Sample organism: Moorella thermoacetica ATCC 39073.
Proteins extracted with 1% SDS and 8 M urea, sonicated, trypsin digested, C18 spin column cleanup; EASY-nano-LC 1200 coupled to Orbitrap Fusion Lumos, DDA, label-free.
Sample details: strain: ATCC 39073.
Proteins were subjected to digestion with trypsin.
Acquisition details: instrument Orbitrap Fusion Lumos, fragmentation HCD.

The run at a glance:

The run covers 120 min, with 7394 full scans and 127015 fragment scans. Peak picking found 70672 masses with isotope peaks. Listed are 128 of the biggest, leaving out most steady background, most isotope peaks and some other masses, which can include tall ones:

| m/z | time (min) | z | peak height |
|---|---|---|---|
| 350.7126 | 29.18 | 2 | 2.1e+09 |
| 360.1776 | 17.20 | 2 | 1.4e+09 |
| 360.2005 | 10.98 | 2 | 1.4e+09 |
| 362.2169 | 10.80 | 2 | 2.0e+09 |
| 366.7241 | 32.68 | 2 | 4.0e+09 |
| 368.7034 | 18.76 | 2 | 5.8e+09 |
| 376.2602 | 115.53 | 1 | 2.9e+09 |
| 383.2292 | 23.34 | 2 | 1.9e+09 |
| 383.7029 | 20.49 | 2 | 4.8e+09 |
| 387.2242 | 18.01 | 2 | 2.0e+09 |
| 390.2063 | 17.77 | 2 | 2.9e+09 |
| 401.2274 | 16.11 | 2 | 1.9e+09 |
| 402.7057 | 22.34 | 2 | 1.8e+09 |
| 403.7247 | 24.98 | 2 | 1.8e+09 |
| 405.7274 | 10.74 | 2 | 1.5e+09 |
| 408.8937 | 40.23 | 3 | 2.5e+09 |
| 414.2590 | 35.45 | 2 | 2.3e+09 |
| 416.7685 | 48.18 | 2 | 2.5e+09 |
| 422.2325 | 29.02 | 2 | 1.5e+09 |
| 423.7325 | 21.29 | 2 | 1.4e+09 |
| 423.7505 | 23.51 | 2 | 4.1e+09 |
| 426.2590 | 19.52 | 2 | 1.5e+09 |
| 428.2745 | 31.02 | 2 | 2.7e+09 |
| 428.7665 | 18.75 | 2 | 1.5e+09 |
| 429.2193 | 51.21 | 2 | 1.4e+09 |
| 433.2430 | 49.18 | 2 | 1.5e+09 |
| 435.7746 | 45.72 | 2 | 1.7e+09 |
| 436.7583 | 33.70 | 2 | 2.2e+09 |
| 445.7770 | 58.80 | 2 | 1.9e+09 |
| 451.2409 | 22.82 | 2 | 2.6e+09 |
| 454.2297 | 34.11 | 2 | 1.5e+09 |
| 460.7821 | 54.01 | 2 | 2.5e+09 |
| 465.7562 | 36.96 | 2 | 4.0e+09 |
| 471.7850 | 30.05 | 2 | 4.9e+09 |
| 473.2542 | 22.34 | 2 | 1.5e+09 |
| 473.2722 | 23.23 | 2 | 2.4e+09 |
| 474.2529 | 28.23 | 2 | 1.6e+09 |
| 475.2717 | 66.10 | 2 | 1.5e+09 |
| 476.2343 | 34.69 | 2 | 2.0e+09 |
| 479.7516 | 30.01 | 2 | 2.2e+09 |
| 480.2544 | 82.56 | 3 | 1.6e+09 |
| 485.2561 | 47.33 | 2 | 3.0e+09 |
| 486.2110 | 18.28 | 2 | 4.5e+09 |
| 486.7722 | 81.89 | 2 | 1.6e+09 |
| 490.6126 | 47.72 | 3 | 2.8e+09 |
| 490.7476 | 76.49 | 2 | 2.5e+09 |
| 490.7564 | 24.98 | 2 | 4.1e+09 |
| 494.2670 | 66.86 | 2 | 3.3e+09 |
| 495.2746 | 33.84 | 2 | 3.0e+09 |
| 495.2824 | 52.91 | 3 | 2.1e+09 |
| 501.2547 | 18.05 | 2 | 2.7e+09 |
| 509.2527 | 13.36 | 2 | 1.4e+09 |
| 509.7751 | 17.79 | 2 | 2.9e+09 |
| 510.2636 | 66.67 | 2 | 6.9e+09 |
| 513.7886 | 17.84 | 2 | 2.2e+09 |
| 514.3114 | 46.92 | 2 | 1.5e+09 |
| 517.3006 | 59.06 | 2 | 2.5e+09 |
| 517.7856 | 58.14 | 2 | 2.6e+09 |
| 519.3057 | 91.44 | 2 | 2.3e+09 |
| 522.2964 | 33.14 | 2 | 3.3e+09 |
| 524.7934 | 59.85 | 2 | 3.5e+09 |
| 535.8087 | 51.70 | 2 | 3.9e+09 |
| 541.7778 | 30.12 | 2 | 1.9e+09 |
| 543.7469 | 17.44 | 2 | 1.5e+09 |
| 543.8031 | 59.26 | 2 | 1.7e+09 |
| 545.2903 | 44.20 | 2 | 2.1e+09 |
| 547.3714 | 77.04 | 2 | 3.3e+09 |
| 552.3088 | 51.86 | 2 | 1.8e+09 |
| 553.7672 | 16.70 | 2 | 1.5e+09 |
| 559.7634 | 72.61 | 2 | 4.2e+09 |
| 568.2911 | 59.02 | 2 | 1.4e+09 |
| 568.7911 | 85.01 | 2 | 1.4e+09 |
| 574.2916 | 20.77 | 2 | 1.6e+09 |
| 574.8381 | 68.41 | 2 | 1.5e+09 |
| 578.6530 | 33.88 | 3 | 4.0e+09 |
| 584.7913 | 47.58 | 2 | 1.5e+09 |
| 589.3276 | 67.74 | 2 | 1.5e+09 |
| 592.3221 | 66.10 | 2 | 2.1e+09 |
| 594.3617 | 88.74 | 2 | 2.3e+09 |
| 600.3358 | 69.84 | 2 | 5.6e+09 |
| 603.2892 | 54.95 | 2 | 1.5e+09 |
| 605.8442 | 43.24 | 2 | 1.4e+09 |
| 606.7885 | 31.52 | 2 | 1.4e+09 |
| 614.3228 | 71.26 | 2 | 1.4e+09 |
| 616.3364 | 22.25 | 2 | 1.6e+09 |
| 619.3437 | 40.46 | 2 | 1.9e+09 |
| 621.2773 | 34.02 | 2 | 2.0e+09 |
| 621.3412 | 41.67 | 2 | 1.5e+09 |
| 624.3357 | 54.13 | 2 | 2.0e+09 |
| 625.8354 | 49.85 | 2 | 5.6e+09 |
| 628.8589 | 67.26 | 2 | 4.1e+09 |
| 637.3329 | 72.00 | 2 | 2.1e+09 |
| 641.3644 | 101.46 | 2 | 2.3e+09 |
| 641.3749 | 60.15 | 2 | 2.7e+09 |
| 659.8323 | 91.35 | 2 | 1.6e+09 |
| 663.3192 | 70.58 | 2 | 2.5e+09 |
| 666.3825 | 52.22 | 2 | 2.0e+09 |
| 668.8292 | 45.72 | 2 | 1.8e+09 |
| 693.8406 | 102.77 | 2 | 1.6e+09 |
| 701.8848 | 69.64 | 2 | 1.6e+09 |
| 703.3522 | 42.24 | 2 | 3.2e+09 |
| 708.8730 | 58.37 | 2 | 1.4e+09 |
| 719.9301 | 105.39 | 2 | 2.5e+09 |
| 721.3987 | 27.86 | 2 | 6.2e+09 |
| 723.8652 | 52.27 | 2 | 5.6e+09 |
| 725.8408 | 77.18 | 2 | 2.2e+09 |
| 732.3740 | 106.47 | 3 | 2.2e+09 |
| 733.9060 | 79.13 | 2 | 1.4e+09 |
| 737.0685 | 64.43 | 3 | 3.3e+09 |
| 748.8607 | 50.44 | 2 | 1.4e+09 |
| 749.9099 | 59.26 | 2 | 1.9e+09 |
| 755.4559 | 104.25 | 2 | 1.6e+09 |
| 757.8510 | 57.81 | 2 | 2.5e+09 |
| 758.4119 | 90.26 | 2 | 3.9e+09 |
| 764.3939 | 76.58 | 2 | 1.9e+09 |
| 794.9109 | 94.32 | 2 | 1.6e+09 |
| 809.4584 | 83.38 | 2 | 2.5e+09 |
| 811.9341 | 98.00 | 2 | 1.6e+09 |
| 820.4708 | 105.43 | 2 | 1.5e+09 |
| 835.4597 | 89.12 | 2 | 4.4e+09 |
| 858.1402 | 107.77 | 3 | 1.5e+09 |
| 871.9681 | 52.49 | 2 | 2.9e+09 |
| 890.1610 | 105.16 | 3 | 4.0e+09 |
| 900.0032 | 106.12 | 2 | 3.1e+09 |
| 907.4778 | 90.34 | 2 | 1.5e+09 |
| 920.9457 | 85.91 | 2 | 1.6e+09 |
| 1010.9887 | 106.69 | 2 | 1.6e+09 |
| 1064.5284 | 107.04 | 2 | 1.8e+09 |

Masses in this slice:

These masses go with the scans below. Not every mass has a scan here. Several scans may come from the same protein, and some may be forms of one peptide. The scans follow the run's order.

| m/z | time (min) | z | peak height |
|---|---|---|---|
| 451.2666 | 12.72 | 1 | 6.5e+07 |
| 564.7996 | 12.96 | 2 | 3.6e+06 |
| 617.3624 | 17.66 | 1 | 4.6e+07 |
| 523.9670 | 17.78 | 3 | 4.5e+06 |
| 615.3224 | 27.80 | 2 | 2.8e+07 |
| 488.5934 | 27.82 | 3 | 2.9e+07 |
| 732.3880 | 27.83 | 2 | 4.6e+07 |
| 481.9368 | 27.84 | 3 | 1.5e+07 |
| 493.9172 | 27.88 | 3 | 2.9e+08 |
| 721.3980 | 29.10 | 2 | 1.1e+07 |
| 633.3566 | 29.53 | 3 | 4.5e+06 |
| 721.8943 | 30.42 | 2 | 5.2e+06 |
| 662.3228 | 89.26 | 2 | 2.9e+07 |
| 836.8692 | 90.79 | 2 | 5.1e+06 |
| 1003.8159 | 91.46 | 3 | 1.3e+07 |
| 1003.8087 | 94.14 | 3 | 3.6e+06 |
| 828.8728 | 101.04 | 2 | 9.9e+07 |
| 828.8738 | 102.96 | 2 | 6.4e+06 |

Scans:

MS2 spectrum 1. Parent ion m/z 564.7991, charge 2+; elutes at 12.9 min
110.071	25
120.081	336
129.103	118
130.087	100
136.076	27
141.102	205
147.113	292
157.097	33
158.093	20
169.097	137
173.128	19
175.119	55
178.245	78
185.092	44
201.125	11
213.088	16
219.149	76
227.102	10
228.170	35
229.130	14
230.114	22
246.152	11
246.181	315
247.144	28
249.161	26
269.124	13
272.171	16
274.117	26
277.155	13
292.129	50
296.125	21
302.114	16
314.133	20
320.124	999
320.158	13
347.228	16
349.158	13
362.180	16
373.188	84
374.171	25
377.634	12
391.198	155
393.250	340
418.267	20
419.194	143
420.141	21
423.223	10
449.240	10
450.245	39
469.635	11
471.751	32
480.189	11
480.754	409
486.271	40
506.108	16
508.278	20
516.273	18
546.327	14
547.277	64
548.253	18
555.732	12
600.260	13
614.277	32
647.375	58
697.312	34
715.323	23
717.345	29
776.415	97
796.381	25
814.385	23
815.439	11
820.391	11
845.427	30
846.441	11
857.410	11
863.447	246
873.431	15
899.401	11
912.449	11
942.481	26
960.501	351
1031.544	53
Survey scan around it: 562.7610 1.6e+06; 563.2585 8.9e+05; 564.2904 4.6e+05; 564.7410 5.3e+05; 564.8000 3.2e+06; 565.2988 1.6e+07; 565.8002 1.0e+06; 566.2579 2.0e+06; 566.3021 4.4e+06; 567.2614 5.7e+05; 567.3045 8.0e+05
Sequence: PAPSETQATVK (confidence 0.99)
Peak annotations: 129.103 is y(1)-H2O, 130.087 is y(1)-NH3, 141.102 is a(2), 147.113 is y(1), 157.097 is internal-PS-CO, 169.097 is b(2), 173.128 is internal-TV-CO, 185.092 is internal-PS, 201.125 is internal-TV, 228.170 is y(2)-H2O, 230.114 is internal-TQ, 246.181 is y(2), 296.125 is internal-PSE-H2O, 314.133 is internal-PSE, 347.228 is y(3), 418.267 is y(4), 423.223 is y(8)-H2O++, 471.751 is y(9)-H2O++, 480.754 is y(9)++, 516.273 is y(10)++, 546.327 is y(5), 614.277 is internal-PSETQA, 647.375 is y(6), 776.415 is y(7), 863.447 is y(8), 960.501 is y(9), 1031.544 is y(10)

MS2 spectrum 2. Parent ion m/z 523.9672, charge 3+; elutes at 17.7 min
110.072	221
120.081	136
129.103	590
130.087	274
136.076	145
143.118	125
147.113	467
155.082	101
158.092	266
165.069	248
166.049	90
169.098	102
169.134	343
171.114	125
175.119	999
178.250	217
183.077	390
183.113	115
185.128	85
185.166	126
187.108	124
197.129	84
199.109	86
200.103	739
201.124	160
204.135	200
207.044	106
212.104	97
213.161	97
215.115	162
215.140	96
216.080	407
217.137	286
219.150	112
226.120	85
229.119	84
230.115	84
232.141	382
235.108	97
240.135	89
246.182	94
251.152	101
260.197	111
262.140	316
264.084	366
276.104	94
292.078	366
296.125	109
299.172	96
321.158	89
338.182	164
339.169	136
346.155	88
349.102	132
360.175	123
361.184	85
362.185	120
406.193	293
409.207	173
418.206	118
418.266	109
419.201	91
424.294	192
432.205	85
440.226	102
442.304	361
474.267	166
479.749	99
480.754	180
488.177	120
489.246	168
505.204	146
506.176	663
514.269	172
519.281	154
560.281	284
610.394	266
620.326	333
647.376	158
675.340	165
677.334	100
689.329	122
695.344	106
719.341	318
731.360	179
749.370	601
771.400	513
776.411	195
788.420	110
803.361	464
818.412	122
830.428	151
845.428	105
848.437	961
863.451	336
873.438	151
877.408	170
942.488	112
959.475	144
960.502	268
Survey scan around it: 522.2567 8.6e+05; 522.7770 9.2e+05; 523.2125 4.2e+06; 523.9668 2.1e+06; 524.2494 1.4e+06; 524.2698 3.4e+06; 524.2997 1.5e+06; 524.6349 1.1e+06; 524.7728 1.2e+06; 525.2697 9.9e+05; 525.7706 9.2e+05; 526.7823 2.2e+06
Compared with scan 1, this peptide measures about 441.30 Da heavier. Recurring here: scan 1's y(1), y(2), y(4), y(6), y(7), y(8), y(9) and y(9)++. Shifted by that mass: scan 1's b(2) to 610.394 (b(6) here).
Sequence: KVITPAPSETQATVK (confidence 0.99)
Peak annotations: 129.103 is y(1)-H2O, 130.087 is y(1)-NH3, 147.113 is y(1), 201.124 is y(4)-NH3++, 246.182 is y(2), 418.266 is y(4), 424.294 is b(4)-H2O, 442.304 is b(4), 480.754 is y(9)++, 610.394 is b(6), 647.376 is y(6), 776.411 is y(7), 863.451 is y(8), 942.488 is y(9)-H2O, 960.502 is y(9)

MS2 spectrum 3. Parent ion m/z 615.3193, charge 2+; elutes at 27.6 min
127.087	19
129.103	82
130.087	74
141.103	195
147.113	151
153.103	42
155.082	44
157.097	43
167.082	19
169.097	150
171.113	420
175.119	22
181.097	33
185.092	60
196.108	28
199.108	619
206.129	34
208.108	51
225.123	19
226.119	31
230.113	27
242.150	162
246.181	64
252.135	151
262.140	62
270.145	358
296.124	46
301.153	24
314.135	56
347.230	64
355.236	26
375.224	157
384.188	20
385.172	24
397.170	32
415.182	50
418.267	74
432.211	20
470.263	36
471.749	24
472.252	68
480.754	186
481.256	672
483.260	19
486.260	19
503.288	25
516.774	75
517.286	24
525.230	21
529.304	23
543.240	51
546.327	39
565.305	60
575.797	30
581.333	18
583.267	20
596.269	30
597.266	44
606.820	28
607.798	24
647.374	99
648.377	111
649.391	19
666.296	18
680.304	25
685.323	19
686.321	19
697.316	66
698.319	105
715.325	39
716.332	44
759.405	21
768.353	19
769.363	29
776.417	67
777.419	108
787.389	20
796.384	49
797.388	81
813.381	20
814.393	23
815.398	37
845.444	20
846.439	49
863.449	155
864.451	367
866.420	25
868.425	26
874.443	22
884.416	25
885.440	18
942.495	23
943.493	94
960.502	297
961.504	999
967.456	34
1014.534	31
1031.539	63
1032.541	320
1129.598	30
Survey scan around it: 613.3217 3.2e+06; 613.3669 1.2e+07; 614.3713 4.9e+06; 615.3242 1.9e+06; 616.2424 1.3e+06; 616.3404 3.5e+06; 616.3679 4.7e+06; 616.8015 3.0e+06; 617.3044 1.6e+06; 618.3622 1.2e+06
Relative to scan 1, this peptide measures about 101.04 Da heavier. The peaks in common include that scan's y(4), y(5), y(6), y(7), y(8), y(9), y(9)++ and y(10). Moved by the same mass: that scan's b(2) to 270.145 (b(3) here).
Sequence: TPAPSETQATVK (confidence 0.99)
Peak annotations: 129.103 is y(1)-H2O, 130.087 is y(1)-NH3, 147.113 is y(1), 171.113 is a(2), 181.097 is b(2)-H2O, 199.108 is b(2), 242.150 is a(3), 246.181 is y(2), 252.135 is b(3)-H2O, 270.145 is b(3), 296.124 is internal-PSE-H2O, 301.153 is internal-TQA, 314.135 is internal-PSE, 347.230 is y(3), 385.172 is internal-APSE, 415.182 is internal-PSET, 418.267 is y(4), 471.749 is y(9)-H2O++, 480.754 is y(9)++, 529.304 is y(5)-NH3, 543.240 is internal-PSETQ, 546.327 is y(5), 647.374 is y(6), 776.417 is y(7), 845.444 is y(8)-H2O, 863.449 is y(8), 942.495 is y(9)-H2O, 960.502 is y(9), 1031.539 is y(10)

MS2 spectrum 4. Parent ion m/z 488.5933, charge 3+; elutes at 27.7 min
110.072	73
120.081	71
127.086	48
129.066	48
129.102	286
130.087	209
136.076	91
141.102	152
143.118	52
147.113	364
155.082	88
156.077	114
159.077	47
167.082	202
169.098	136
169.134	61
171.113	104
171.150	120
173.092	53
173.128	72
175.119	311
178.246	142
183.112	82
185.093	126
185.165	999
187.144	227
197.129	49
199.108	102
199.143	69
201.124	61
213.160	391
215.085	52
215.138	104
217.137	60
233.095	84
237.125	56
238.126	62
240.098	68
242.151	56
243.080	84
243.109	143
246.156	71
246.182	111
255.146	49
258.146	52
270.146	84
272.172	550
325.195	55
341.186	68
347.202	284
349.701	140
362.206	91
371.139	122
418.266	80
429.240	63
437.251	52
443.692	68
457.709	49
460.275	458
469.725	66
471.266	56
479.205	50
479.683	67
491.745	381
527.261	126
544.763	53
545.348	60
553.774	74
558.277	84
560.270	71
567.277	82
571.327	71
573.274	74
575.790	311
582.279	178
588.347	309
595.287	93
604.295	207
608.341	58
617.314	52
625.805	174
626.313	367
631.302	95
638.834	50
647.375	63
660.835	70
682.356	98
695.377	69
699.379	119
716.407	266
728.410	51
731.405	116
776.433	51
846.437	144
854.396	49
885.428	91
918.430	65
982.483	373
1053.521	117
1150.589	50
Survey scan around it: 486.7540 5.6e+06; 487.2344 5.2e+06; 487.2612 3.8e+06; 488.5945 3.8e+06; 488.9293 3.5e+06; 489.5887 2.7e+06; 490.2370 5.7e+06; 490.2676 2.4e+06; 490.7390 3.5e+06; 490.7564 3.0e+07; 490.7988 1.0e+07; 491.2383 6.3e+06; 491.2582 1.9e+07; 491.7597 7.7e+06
Compared with scan 2, this peptide measures about 106.12 Da lighter. Shared peaks include that scan's y(1), y(2), y(4) and y(6).
Sequence: VITPAPSETQATVK, carrying a sodium ion in place of a proton (+21.982 Da) at an undetermined site (confidence 0.90)
Peak annotations: 129.102 is y(1)-H2O, 130.087 is y(1)-NH3, 147.113 is y(1), 185.165 is a(2), 201.124 is y(4)-NH3++, 213.160 is b(2), 246.182 is y(2), 270.146 is internal-TPA, 418.266 is y(4), 491.745 is y(9)++, 527.261 is y(10)++, 567.277 is y(11)-NH3++, 575.790 is y(11)++, 617.314 is y(12)-H2O++, 626.313 is y(12)++, 647.375 is y(6), 885.428 is y(8), 982.483 is y(9), 1053.521 is y(10)

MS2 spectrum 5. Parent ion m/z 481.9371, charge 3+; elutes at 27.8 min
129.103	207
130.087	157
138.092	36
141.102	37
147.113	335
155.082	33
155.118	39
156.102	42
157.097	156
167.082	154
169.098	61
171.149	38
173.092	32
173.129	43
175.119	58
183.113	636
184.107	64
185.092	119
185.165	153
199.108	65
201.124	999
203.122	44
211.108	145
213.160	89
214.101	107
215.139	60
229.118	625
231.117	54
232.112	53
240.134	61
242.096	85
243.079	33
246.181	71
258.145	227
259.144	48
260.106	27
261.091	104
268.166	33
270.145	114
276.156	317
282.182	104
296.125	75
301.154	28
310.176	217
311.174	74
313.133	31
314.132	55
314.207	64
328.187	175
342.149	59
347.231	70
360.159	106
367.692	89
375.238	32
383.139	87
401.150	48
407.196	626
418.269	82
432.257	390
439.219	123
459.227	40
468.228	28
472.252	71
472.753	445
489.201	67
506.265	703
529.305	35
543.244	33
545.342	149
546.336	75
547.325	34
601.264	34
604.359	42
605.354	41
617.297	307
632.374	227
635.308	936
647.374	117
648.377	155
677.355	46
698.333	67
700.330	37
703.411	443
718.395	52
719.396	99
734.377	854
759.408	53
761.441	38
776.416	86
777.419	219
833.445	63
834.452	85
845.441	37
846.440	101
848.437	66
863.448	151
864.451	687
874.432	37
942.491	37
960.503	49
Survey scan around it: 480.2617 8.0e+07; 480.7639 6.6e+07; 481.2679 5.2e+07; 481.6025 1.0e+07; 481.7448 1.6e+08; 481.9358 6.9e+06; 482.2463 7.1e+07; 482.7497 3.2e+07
Sequence: VITPAPSETQATVK at M+2 (confidence 0.99)
Peak annotations: 129.103 is y(1)-H2O, 130.087 is y(1)-NH3, 147.113 is y(1), 185.165 is a(2), 201.124 is y(4)-NH3++, 213.160 is b(2), 246.181 is y(2), 314.207 is b(3), 347.231 is y(3), 418.269 is y(4), 647.374 is y(6), 648.377 is b(7)-H2O, 776.416 is y(7), 777.419 is b(8)-H2O, 845.441 is y(8)-H2O, 846.440 is y(8)-H2O isotope, 863.448 is y(8), 864.451 is y(8) isotope, 942.491 is y(9)-H2O, 960.503 is y(9)

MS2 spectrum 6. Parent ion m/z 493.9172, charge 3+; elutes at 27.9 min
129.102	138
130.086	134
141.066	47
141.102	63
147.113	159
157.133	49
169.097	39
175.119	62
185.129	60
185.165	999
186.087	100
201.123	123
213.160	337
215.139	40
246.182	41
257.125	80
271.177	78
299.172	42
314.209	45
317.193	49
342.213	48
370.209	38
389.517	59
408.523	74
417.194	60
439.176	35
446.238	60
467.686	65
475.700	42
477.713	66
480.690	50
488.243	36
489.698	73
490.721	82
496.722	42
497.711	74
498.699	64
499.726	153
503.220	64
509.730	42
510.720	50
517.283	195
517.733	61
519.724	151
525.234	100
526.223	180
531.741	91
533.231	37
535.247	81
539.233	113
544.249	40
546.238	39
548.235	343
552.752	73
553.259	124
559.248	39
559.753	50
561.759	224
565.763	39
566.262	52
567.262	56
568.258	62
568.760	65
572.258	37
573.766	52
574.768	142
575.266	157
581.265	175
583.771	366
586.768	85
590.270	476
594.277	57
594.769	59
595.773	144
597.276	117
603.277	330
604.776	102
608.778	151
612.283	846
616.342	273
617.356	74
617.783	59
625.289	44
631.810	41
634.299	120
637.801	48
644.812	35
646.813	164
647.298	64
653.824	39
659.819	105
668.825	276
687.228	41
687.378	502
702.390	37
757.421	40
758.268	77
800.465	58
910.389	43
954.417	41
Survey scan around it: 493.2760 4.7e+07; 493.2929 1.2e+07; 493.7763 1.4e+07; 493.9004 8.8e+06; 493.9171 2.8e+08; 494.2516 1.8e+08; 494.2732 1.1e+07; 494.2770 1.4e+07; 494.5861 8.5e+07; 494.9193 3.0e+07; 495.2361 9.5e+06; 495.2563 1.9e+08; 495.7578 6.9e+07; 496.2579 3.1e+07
Sequence: VITPAPSETQATVK plus a calcium ion in place of two protons (+37.947 Da), site not determined (confidence 0.40)
Peak annotations: 129.102 is y(1)-H2O, 130.086 is y(1)-NH3, 147.113 is y(1), 185.165 is a(2), 201.123 is y(4)-NH3++, 213.160 is b(2), 246.182 is y(2), 314.209 is b(3), 389.517 is y(11)+++, 488.243 is p-NH3+++, 490.721 is y(9)-H2O++, 499.726 is y(9)++, 535.247 is y(10)++, 574.768 is y(11)-H2O++, 575.266 is y(11)-NH3++, 583.771 is y(11)++, 625.289 is y(12)-H2O++, 634.299 is y(12)++

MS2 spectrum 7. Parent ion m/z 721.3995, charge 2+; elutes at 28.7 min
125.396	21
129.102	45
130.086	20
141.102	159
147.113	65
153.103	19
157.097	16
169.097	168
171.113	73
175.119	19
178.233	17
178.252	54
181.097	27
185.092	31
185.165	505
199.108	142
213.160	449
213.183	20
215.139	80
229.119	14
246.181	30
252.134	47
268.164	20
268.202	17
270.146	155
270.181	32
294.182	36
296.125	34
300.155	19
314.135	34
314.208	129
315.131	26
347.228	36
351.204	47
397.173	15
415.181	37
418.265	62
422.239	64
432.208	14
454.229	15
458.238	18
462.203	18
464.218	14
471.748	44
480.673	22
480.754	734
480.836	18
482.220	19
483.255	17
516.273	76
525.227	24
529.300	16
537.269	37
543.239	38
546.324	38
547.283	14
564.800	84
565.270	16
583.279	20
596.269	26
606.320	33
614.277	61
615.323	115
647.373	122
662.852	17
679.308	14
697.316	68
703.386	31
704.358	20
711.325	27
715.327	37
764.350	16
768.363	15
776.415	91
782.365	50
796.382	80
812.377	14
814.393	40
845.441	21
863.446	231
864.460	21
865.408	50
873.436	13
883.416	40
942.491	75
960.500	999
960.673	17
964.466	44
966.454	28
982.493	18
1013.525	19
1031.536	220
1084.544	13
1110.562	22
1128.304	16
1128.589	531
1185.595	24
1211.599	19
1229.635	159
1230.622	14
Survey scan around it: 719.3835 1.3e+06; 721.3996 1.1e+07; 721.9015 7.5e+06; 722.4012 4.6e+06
Compared with scan 4, this peptide measures about 21.97 Da lighter. Recurring here: scan 4's b(2), y(1), y(2), y(4) and y(6). Moved by the same mass, divided by the ion's charge: that scan's y(8) to 863.446, y(9) to 960.500, y(9)++ to 480.754, y(10) to 1031.536, y(10)++ to 516.273.
Sequence: VITPAPSETQATVK (confidence 0.99)
Peak annotations: 129.102 is y(1)-H2O, 130.086 is y(1)-NH3, 141.102 is internal-PA-CO, 147.113 is y(1), 157.097 is internal-PS-CO, 169.097 is internal-PA, 171.113 is internal-TP-CO, 181.097 is internal-TP-H2O, 185.092 is internal-PS, 185.165 is a(2), 199.108 is internal-TP, 213.160 is b(2), 215.139 is internal-IT, 246.181 is y(2), 252.134 is internal-TPA-H2O, 270.146 is internal-TPA, 296.125 is internal-PSE-H2O, 314.135 is internal-PSE, 314.208 is b(3), 347.228 is y(3), 415.181 is internal-PSET, 418.265 is y(4), 471.748 is y(9)-H2O++, 480.754 is y(9)++, 516.273 is y(10)++, 529.300 is y(5)-NH3, 543.239 is internal-PSETQ, 546.324 is y(5), 564.800 is y(11)++, 606.320 is y(12)-H2O++, 614.277 is internal-PSETQA, 615.323 is y(12)++, 647.373 is y(6), 776.415 is y(7), 845.441 is y(8)-H2O, 863.446 is y(8), 942.491 is y(9)-H2O, 960.500 is y(9), 1013.525 is y(10)-H2O, 1031.536 is y(10), 1128.589 is y(11), 1229.635 is y(12)

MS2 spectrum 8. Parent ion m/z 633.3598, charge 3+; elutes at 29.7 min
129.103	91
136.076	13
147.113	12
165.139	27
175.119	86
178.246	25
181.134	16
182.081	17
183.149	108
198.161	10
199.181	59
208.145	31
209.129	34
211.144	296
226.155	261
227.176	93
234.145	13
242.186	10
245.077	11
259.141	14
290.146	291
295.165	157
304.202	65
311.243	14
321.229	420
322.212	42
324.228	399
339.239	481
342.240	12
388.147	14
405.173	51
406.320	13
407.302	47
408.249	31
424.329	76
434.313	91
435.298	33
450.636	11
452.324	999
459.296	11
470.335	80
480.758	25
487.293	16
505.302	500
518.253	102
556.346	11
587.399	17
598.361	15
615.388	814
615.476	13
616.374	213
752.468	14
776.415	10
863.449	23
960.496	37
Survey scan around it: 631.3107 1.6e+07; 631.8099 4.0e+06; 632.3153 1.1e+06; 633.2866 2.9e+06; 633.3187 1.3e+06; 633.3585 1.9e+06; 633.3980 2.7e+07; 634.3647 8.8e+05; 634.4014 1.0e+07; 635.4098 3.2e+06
Relative to scan 2, this peptide measures about 328.18 Da heavier. Shared peaks include that scan's y(1), y(7), y(8), y(9) and y(9)++.
Sequence: ASVAKVITPAPSETQATVK (confidence 0.90)
Peak annotations: 129.103 is y(1)-H2O, 147.113 is y(1), 480.758 is y(9)++, 556.346 is b(6), 752.468 is b(8)-H2O, 776.415 is y(7), 863.449 is y(8), 960.496 is y(9)

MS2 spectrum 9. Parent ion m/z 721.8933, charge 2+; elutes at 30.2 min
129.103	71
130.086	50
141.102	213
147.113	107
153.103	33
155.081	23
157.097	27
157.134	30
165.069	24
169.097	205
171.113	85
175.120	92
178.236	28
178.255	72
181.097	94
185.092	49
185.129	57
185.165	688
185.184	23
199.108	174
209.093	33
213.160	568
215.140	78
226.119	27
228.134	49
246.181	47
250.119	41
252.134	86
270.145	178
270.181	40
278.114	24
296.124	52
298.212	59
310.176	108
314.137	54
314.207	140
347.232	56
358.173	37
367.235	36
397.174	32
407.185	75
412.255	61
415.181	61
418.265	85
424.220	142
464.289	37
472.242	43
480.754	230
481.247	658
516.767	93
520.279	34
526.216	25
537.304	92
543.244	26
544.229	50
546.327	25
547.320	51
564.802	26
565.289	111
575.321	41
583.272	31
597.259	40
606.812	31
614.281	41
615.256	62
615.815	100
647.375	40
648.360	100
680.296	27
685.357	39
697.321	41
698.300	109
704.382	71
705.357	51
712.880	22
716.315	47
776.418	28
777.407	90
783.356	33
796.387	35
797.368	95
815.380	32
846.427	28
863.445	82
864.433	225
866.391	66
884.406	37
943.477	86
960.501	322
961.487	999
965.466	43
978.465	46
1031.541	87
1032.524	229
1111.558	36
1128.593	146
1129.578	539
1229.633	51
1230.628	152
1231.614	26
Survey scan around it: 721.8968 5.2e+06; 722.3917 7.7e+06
Compared with scan 7, this peptide measures about 0.99 Da heavier. The peaks in common include that scan's b(2), b(3), y(1), y(2), y(3) and y(4). Shifted by that mass, divided by the ion's charge: that scan's y(6) to 648.360, y(7) to 777.407, y(8) to 864.433, y(9) to 961.487, y(9)++ to 481.247.
Sequence: VITPAPSETQ[Deamidated]ATVK (confidence 0.85)
Peak annotations: 129.103 is y(1)-H2O, 130.086 is y(1)-NH3, 141.102 is internal-PA-CO, 147.113 is y(1), 157.097 is internal-PS-CO, 169.097 is internal-PA, 171.113 is internal-TP-CO, 181.097 is internal-TP-H2O, 185.092 is internal-PS, 185.165 is a(2), 199.108 is internal-TP, 213.160 is b(2), 215.140 is internal-IT, 246.181 is y(2), 252.134 is internal-TPA-H2O, 270.145 is internal-TPA, 296.124 is internal-PSE-H2O, 314.137 is internal-PSE, 314.207 is b(3), 347.232 is y(3), 415.181 is internal-PSET, 418.265 is y(4), 464.289 is b(5)-H2O, 472.242 is y(9)-H2O++, 481.247 is y(9)++, 516.767 is y(10)++, 544.229 is internal-PSETQ[Deamidated], 565.289 is y(11)++, 583.272 is internal-PAPSET, 606.812 is y(12)-H2O++, 615.815 is y(12)++, 648.360 is y(6), 712.880 is p-H2O++, 777.407 is y(7), 846.427 is y(8)-H2O, 864.433 is y(8), 943.477 is y(9)-H2O, 961.487 is y(9), 1032.524 is y(10), 1111.558 is y(11)-H2O, 1129.578 is y(11), 1230.628 is y(12)

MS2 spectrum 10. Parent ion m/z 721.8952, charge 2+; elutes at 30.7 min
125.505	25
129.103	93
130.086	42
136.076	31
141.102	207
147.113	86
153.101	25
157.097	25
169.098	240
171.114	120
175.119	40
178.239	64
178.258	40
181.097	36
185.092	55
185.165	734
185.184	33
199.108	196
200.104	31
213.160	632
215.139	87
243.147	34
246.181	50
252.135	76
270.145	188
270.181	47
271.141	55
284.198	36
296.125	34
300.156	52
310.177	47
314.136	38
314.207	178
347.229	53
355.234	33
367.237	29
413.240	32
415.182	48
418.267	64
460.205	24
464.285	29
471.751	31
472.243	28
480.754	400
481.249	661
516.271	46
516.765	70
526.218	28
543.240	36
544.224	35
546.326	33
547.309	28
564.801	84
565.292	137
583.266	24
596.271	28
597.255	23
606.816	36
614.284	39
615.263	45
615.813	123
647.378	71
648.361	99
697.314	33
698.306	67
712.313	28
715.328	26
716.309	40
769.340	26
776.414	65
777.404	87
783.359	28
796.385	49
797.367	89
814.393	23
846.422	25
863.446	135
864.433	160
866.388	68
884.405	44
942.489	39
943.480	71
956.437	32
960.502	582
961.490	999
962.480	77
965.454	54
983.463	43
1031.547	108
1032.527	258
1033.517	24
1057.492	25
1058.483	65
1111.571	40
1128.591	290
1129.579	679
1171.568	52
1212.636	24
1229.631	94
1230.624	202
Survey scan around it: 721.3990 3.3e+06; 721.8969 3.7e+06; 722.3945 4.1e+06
The same precursor as scan 9 and at about the same time. The peaks in common include scan 9's y(9), y(9)++, y(10), y(10)++, y(11), y(11)++, y(12) and y(12)++.
Sequence: VITPAPSETQ[Deamidated]ATVK (confidence 0.95)
Peak annotations: 129.103 is y(1)-H2O, 130.086 is y(1)-NH3, 141.102 is internal-PA-CO, 147.113 is y(1), 157.097 is internal-PS-CO, 169.098 is internal-PA, 171.114 is internal-TP-CO, 181.097 is internal-TP-H2O, 185.092 is internal-PS, 185.165 is a(2), 199.108 is internal-TP, 213.160 is b(2), 215.139 is internal-IT, 246.181 is y(2), 252.135 is internal-TPA-H2O, 270.145 is internal-TPA, 296.125 is internal-PSE-H2O, 314.136 is internal-PSE, 314.207 is b(3), 347.229 is y(3), 415.182 is internal-PSET, 418.267 is y(4), 464.285 is b(5)-H2O, 472.243 is y(9)-H2O++, 481.249 is y(9)++, 516.765 is y(10)++, 544.224 is internal-PSETQ[Deamidated], 547.309 is y(5), 565.292 is y(11)++, 606.816 is y(12)-H2O++, 615.263 is internal-PSETQ[Deamidated]A, 615.813 is y(12)++, 648.361 is y(6), 777.404 is y(7), 846.422 is y(8)-H2O, 864.433 is y(8), 943.480 is y(9)-H2O, 961.490 is y(9), 1032.527 is y(10), 1111.571 is y(11)-H2O, 1129.579 is y(11), 1230.624 is y(12)

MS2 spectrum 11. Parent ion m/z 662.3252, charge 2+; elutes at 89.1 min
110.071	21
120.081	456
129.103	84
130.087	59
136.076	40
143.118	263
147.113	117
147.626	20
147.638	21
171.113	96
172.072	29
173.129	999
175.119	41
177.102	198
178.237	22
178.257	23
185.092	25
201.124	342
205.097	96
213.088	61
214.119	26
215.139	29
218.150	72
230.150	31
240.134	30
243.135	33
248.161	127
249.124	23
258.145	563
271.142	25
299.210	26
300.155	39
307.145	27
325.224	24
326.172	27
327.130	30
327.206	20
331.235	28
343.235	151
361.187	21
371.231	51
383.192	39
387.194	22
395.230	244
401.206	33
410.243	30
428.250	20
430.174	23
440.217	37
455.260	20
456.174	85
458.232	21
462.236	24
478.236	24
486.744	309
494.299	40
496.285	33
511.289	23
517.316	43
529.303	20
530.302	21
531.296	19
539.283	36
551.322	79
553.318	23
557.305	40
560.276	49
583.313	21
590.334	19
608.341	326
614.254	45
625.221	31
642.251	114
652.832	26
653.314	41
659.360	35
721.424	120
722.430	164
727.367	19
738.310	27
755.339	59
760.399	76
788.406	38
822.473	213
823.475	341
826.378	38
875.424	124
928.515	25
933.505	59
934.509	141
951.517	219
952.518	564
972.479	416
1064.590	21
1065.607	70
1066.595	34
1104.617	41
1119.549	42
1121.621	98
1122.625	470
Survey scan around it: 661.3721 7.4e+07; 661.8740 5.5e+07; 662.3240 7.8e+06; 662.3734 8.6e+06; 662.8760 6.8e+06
Sequence: GFFPDNEWIAK (confidence 0.99)
Peak annotations: 120.081 is Imm-F, 129.103 is y(1)-H2O, 130.087 is y(1)-NH3, 147.113 is y(1), 177.102 is a(2), 201.124 is y(2)-NH3, 205.097 is b(2), 218.150 is y(2), 327.130 is internal-PDN, 331.235 is y(3), 430.174 is internal-NEW, 456.174 is internal-PDNE, 486.744 is y(8)++, 517.316 is y(4), 560.276 is y(9)++, 642.251 is internal-PDNEW, 653.314 is p-H2O++, 755.339 is internal-PDNEWI, 760.399 is y(6), 875.424 is y(7), 972.479 is y(8), 1119.549 is y(9)

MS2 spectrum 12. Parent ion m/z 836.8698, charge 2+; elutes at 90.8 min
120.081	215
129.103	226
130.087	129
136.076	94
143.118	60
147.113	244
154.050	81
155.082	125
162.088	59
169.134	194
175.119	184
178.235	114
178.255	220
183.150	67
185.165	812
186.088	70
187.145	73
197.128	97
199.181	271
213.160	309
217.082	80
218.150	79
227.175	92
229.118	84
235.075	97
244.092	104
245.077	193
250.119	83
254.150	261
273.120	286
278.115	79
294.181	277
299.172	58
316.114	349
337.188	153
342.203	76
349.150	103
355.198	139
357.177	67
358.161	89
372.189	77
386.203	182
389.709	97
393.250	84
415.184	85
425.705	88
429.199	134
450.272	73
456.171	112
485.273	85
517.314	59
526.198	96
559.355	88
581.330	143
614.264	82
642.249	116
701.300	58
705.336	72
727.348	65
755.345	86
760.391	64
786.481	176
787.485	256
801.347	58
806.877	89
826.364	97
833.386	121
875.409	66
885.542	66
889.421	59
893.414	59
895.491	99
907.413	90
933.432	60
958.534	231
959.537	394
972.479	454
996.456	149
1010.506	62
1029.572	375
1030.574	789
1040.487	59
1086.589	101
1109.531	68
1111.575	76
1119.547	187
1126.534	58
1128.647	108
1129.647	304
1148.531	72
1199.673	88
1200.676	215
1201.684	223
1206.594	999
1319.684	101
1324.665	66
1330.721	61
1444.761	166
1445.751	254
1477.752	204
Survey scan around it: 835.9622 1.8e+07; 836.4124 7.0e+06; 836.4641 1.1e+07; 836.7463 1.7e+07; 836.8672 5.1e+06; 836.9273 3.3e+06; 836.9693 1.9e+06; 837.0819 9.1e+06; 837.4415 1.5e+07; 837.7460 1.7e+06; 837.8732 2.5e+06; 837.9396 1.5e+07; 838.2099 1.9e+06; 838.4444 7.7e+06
Compared with scan 11, the neutral mass is about 349.09 Da heavier. Recurring here: scan 11's y(1), y(2), y(4), y(8) and y(9).
Sequence: SM[Oxidation]DGFFPDNEWIAK (confidence 0.90)
Peak annotations: 120.081 is Imm-F, 129.103 is y(1)-H2O, 130.087 is y(1)-NH3, 147.113 is y(1), 218.150 is y(2), 235.075 is b(2), 517.314 is y(4), 972.479 is y(8), 1119.547 is y(9)

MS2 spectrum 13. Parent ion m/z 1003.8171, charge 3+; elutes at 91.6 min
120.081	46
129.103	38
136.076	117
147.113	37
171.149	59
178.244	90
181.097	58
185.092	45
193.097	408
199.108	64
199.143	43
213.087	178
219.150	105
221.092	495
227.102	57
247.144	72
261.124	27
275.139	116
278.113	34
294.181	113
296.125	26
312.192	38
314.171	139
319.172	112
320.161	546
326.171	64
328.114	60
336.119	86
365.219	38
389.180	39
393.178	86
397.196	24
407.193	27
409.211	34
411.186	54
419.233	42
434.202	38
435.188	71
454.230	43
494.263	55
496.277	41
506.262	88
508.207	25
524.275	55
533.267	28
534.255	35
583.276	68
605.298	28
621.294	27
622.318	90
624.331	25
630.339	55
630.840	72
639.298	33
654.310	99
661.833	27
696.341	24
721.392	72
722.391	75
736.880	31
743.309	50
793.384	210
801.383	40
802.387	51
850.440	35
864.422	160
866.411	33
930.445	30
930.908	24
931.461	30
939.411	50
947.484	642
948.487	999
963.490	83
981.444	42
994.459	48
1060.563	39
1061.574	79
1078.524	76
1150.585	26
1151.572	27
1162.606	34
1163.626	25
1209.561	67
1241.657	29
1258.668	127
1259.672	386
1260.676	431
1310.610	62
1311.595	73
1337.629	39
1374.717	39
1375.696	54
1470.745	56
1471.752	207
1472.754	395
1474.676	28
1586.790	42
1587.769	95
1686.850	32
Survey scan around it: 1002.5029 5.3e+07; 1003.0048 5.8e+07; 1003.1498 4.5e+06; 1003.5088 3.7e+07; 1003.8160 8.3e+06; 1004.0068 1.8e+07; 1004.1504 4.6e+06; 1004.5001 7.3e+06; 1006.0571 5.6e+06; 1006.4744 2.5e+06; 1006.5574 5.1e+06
Sequence: FVIGDKNYNVNGVNYTMDVAPYVDSGR at M+2 (confidence 0.60); or FVIGDKNYNVN[Deamidated]GVNYTMDVAPYVDSGR at M+1 (confidence 0.20)
Peak annotations, taking the likeliest candidate: 120.081 is Imm-F, 136.076 is Imm-Y, 219.150 is a(2), 247.144 is b(2), 319.172 is y(3), 397.196 is y(7)++, 434.202 is y(4), 533.267 is y(5), 696.341 is y(6), 793.384 is y(7), 864.422 is y(8), 963.490 is y(9), 1078.524 is y(10), 1150.585 is b(10), 1209.561 is y(11), 1310.610 is y(12)

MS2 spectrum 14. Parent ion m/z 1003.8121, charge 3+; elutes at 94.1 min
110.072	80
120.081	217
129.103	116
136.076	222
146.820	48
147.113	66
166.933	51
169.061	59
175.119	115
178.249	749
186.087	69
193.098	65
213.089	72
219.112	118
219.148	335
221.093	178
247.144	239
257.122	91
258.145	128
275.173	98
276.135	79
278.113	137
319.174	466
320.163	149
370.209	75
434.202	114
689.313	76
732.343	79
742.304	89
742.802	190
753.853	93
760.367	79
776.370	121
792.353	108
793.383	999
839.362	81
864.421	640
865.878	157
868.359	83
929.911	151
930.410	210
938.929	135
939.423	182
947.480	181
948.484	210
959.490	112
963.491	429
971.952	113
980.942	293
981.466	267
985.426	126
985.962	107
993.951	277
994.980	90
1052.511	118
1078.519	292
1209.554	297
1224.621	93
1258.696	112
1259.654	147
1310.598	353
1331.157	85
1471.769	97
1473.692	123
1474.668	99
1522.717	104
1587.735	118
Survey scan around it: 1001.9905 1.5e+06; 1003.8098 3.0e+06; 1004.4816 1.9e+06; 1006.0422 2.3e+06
Sequence: FVIGDKNYN[Deamidated]VNGVNYTMDVAPYVDSGR at M+1 (confidence 0.35); or FVIGDKN[Deamidated]YNVNGVNYTMDVAPYVDSGR at M+1 (confidence 0.30); or FVIGDKNYNVN[Deamidated]GVNYTMDVAPYVDSGR at M+1 (confidence 0.20)
Peak annotations, taking the likeliest candidate: 120.081 is Imm-F, 136.076 is Imm-Y, 175.119 is y(1), 219.148 is a(2), 247.144 is b(2), 278.113 is internal-NY, 319.174 is y(3), 370.209 is internal-VNGV, 434.202 is y(4), 776.370 is y(7)-NH3, 793.383 is y(7), 864.421 is y(8), 963.491 is y(9), 1052.511 is b(9), 1078.519 is y(10), 1209.554 is y(11), 1310.598 is y(12), 1473.692 is y(13), 1587.735 is y(14)

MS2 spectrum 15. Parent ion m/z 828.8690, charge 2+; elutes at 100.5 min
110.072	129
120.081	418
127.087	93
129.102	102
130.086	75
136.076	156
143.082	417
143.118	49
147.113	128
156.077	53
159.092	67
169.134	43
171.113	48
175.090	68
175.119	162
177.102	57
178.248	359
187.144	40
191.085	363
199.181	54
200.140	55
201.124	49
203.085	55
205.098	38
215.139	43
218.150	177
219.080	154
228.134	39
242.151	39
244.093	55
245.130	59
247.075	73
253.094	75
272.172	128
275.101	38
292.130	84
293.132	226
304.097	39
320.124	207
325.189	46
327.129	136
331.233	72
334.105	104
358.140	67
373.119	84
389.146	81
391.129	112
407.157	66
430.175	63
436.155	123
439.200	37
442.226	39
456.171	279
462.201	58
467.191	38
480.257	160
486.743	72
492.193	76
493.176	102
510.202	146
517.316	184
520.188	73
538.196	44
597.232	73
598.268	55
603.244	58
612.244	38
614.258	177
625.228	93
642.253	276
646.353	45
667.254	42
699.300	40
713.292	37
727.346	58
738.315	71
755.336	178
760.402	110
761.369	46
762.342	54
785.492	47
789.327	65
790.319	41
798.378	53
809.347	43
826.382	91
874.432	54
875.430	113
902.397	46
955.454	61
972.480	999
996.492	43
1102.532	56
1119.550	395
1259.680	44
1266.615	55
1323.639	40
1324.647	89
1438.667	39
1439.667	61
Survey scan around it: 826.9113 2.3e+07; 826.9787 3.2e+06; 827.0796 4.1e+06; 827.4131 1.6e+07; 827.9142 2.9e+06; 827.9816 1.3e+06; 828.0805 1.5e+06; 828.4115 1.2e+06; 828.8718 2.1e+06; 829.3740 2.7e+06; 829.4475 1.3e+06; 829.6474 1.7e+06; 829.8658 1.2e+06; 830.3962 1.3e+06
Against scan 12, the neutral mass is about 16.00 Da lighter. Recurring here: that scan's y(1), y(2), y(4), y(8) and y(9). Moved by the same mass: that scan's b(2) to 219.080.
Sequence: SMDGFFPDNEWIAK (confidence 0.99)
Peak annotations: 120.081 is Imm-F, 129.102 is y(1)-H2O, 130.086 is y(1)-NH3, 147.113 is y(1), 159.092 is Imm-W, 191.085 is a(2), 200.140 is y(2)-H2O, 201.124 is y(2)-NH3, 218.150 is y(2), 219.080 is b(2), 304.097 is internal-MDG, 320.124 is internal-DGF, 327.129 is internal-PDN, 331.233 is y(3), 334.105 is b(3), 373.119 is b(4)-H2O, 391.129 is b(4), 430.175 is internal-NEW, 456.171 is internal-PDNE, 467.191 is internal-DGFF, 486.743 is y(8)++, 510.202 is a(5), 517.316 is y(4), 520.188 is b(5)-H2O, 538.196 is b(5), 642.253 is internal-PDNEW, 646.353 is y(5), 667.254 is b(6)-H2O, 755.336 is internal-PDNEWI, 760.402 is y(6), 875.430 is y(7), 955.454 is y(8)-NH3, 972.480 is y(8), 1102.532 is y(9)-NH3, 1119.550 is y(9), 1266.615 is y(10), 1323.639 is y(11), 1438.667 is y(12), 1439.667 is y(12) isotope

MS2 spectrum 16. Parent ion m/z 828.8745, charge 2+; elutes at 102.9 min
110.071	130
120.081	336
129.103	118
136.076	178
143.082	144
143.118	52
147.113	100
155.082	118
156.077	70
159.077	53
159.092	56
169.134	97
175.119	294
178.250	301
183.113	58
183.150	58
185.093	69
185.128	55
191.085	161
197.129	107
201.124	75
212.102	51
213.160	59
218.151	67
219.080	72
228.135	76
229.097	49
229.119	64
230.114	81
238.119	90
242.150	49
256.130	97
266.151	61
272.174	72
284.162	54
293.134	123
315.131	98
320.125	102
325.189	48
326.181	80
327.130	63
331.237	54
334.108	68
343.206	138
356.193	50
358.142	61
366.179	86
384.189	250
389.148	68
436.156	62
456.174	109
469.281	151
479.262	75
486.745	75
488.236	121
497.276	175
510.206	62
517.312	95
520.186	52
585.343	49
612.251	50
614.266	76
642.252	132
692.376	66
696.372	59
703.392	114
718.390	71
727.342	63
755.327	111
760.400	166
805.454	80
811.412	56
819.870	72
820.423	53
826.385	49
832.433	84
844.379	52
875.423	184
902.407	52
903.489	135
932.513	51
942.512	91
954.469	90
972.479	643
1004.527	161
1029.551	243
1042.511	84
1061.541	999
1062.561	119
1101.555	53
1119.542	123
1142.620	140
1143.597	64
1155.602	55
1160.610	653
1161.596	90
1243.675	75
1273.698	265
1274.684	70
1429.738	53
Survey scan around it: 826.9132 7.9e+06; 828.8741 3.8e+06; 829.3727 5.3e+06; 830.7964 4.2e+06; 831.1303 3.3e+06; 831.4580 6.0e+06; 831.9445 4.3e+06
The same precursor as scan 15, but 2 min later. The peaks in common include scan 15's y(2), y(3), y(4), y(6), y(7), y(8), y(8)++ and y(9).
Sequence: SMDGFFPDNEWIAK (confidence 0.99)
Peak annotations: 120.081 is Imm-F, 129.103 is y(1)-H2O, 147.113 is y(1), 159.092 is Imm-W, 191.085 is a(2), 201.124 is y(2)-NH3, 218.151 is y(2), 219.080 is b(2), 320.125 is internal-DGF, 327.130 is internal-PDN, 331.237 is y(3), 334.108 is b(3), 456.174 is internal-PDNE, 486.745 is y(8)++, 517.312 is y(4), 520.186 is b(5)-H2O, 642.252 is internal-PDNEW, 760.400 is y(6), 819.870 is p-H2O++, 875.423 is y(7), 954.469 is y(8)-H2O, 972.479 is y(8), 1119.542 is y(9)

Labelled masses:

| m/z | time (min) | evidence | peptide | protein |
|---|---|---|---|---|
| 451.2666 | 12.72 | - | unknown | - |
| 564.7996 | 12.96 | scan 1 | PAPSETQATVK | Copper amine oxidase-like protein (Q2RG10) |
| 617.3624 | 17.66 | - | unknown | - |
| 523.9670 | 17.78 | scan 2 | KVITPAPSETQATVK | Copper amine oxidase-like protein (Q2RG10) |
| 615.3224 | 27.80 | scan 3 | TPAPSETQATVK | Copper amine oxidase-like protein (Q2RG10) |
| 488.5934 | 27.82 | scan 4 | VITPAPSETQATVK with a sodium ion in place of a proton (+21.982 Da); the site is not settled | Copper amine oxidase-like protein (Q2RG10) |
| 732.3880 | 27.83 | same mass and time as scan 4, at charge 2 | VITPAPSETQATVK with a sodium ion in place of a proton (+21.982 Da) (unlocalised) | Copper amine oxidase-like protein (Q2RG10) |
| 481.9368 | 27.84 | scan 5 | VITPAPSETQATVK at M+2 | Copper amine oxidase-like protein (Q2RG10) |
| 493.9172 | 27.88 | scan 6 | VITPAPSETQATVK, carrying a calcium ion in place of two protons (+37.947 Da) at an undetermined site (only a guess) | Copper amine oxidase-like protein (Q2RG10), if the peptide is right |
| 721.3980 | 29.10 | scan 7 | VITPAPSETQATVK | Copper amine oxidase-like protein (Q2RG10) |
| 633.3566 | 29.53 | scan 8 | ASVAKVITPAPSETQATVK | Copper amine oxidase-like protein (Q2RG10) |
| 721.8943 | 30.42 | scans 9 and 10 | VITPAPSETQ[Deamidated]ATVK | Copper amine oxidase-like protein (Q2RG10) |
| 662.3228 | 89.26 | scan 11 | GFFPDNEWIAK | Copper amine oxidase-like protein (Q2RG10) |
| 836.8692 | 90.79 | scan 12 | SM[Oxidation]DGFFPDNEWIAK | Copper amine oxidase-like protein (Q2RG10) |
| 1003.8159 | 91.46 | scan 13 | FVIGDKNYNVNGVNYTMDVAPYVDSGR at M+2 (uncertain) | Copper amine oxidase-like protein (Q2RG10), if the peptide is right |
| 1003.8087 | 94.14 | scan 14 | FVIGDKNYN[Deamidated]VNGVNYTMDVAPYVDSGR at M+1 (uncertain) | Copper amine oxidase-like protein (Q2RG10) |
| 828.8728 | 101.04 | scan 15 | SMDGFFPDNEWIAK | Copper amine oxidase-like protein (Q2RG10) |
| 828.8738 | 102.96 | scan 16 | SMDGFFPDNEWIAK | Copper amine oxidase-like protein (Q2RG10) |

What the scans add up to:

- Scans 1, 2, 3, 4, 5, 7, 8, 9, 10, 11, 12, 14, 15 and 16: 8 peptides of Copper amine oxidase-like protein (Moth_2343, Q2RG10). These scans cover residues 597-656 of its 751 residues. Scans 6 and 13 may belong here too.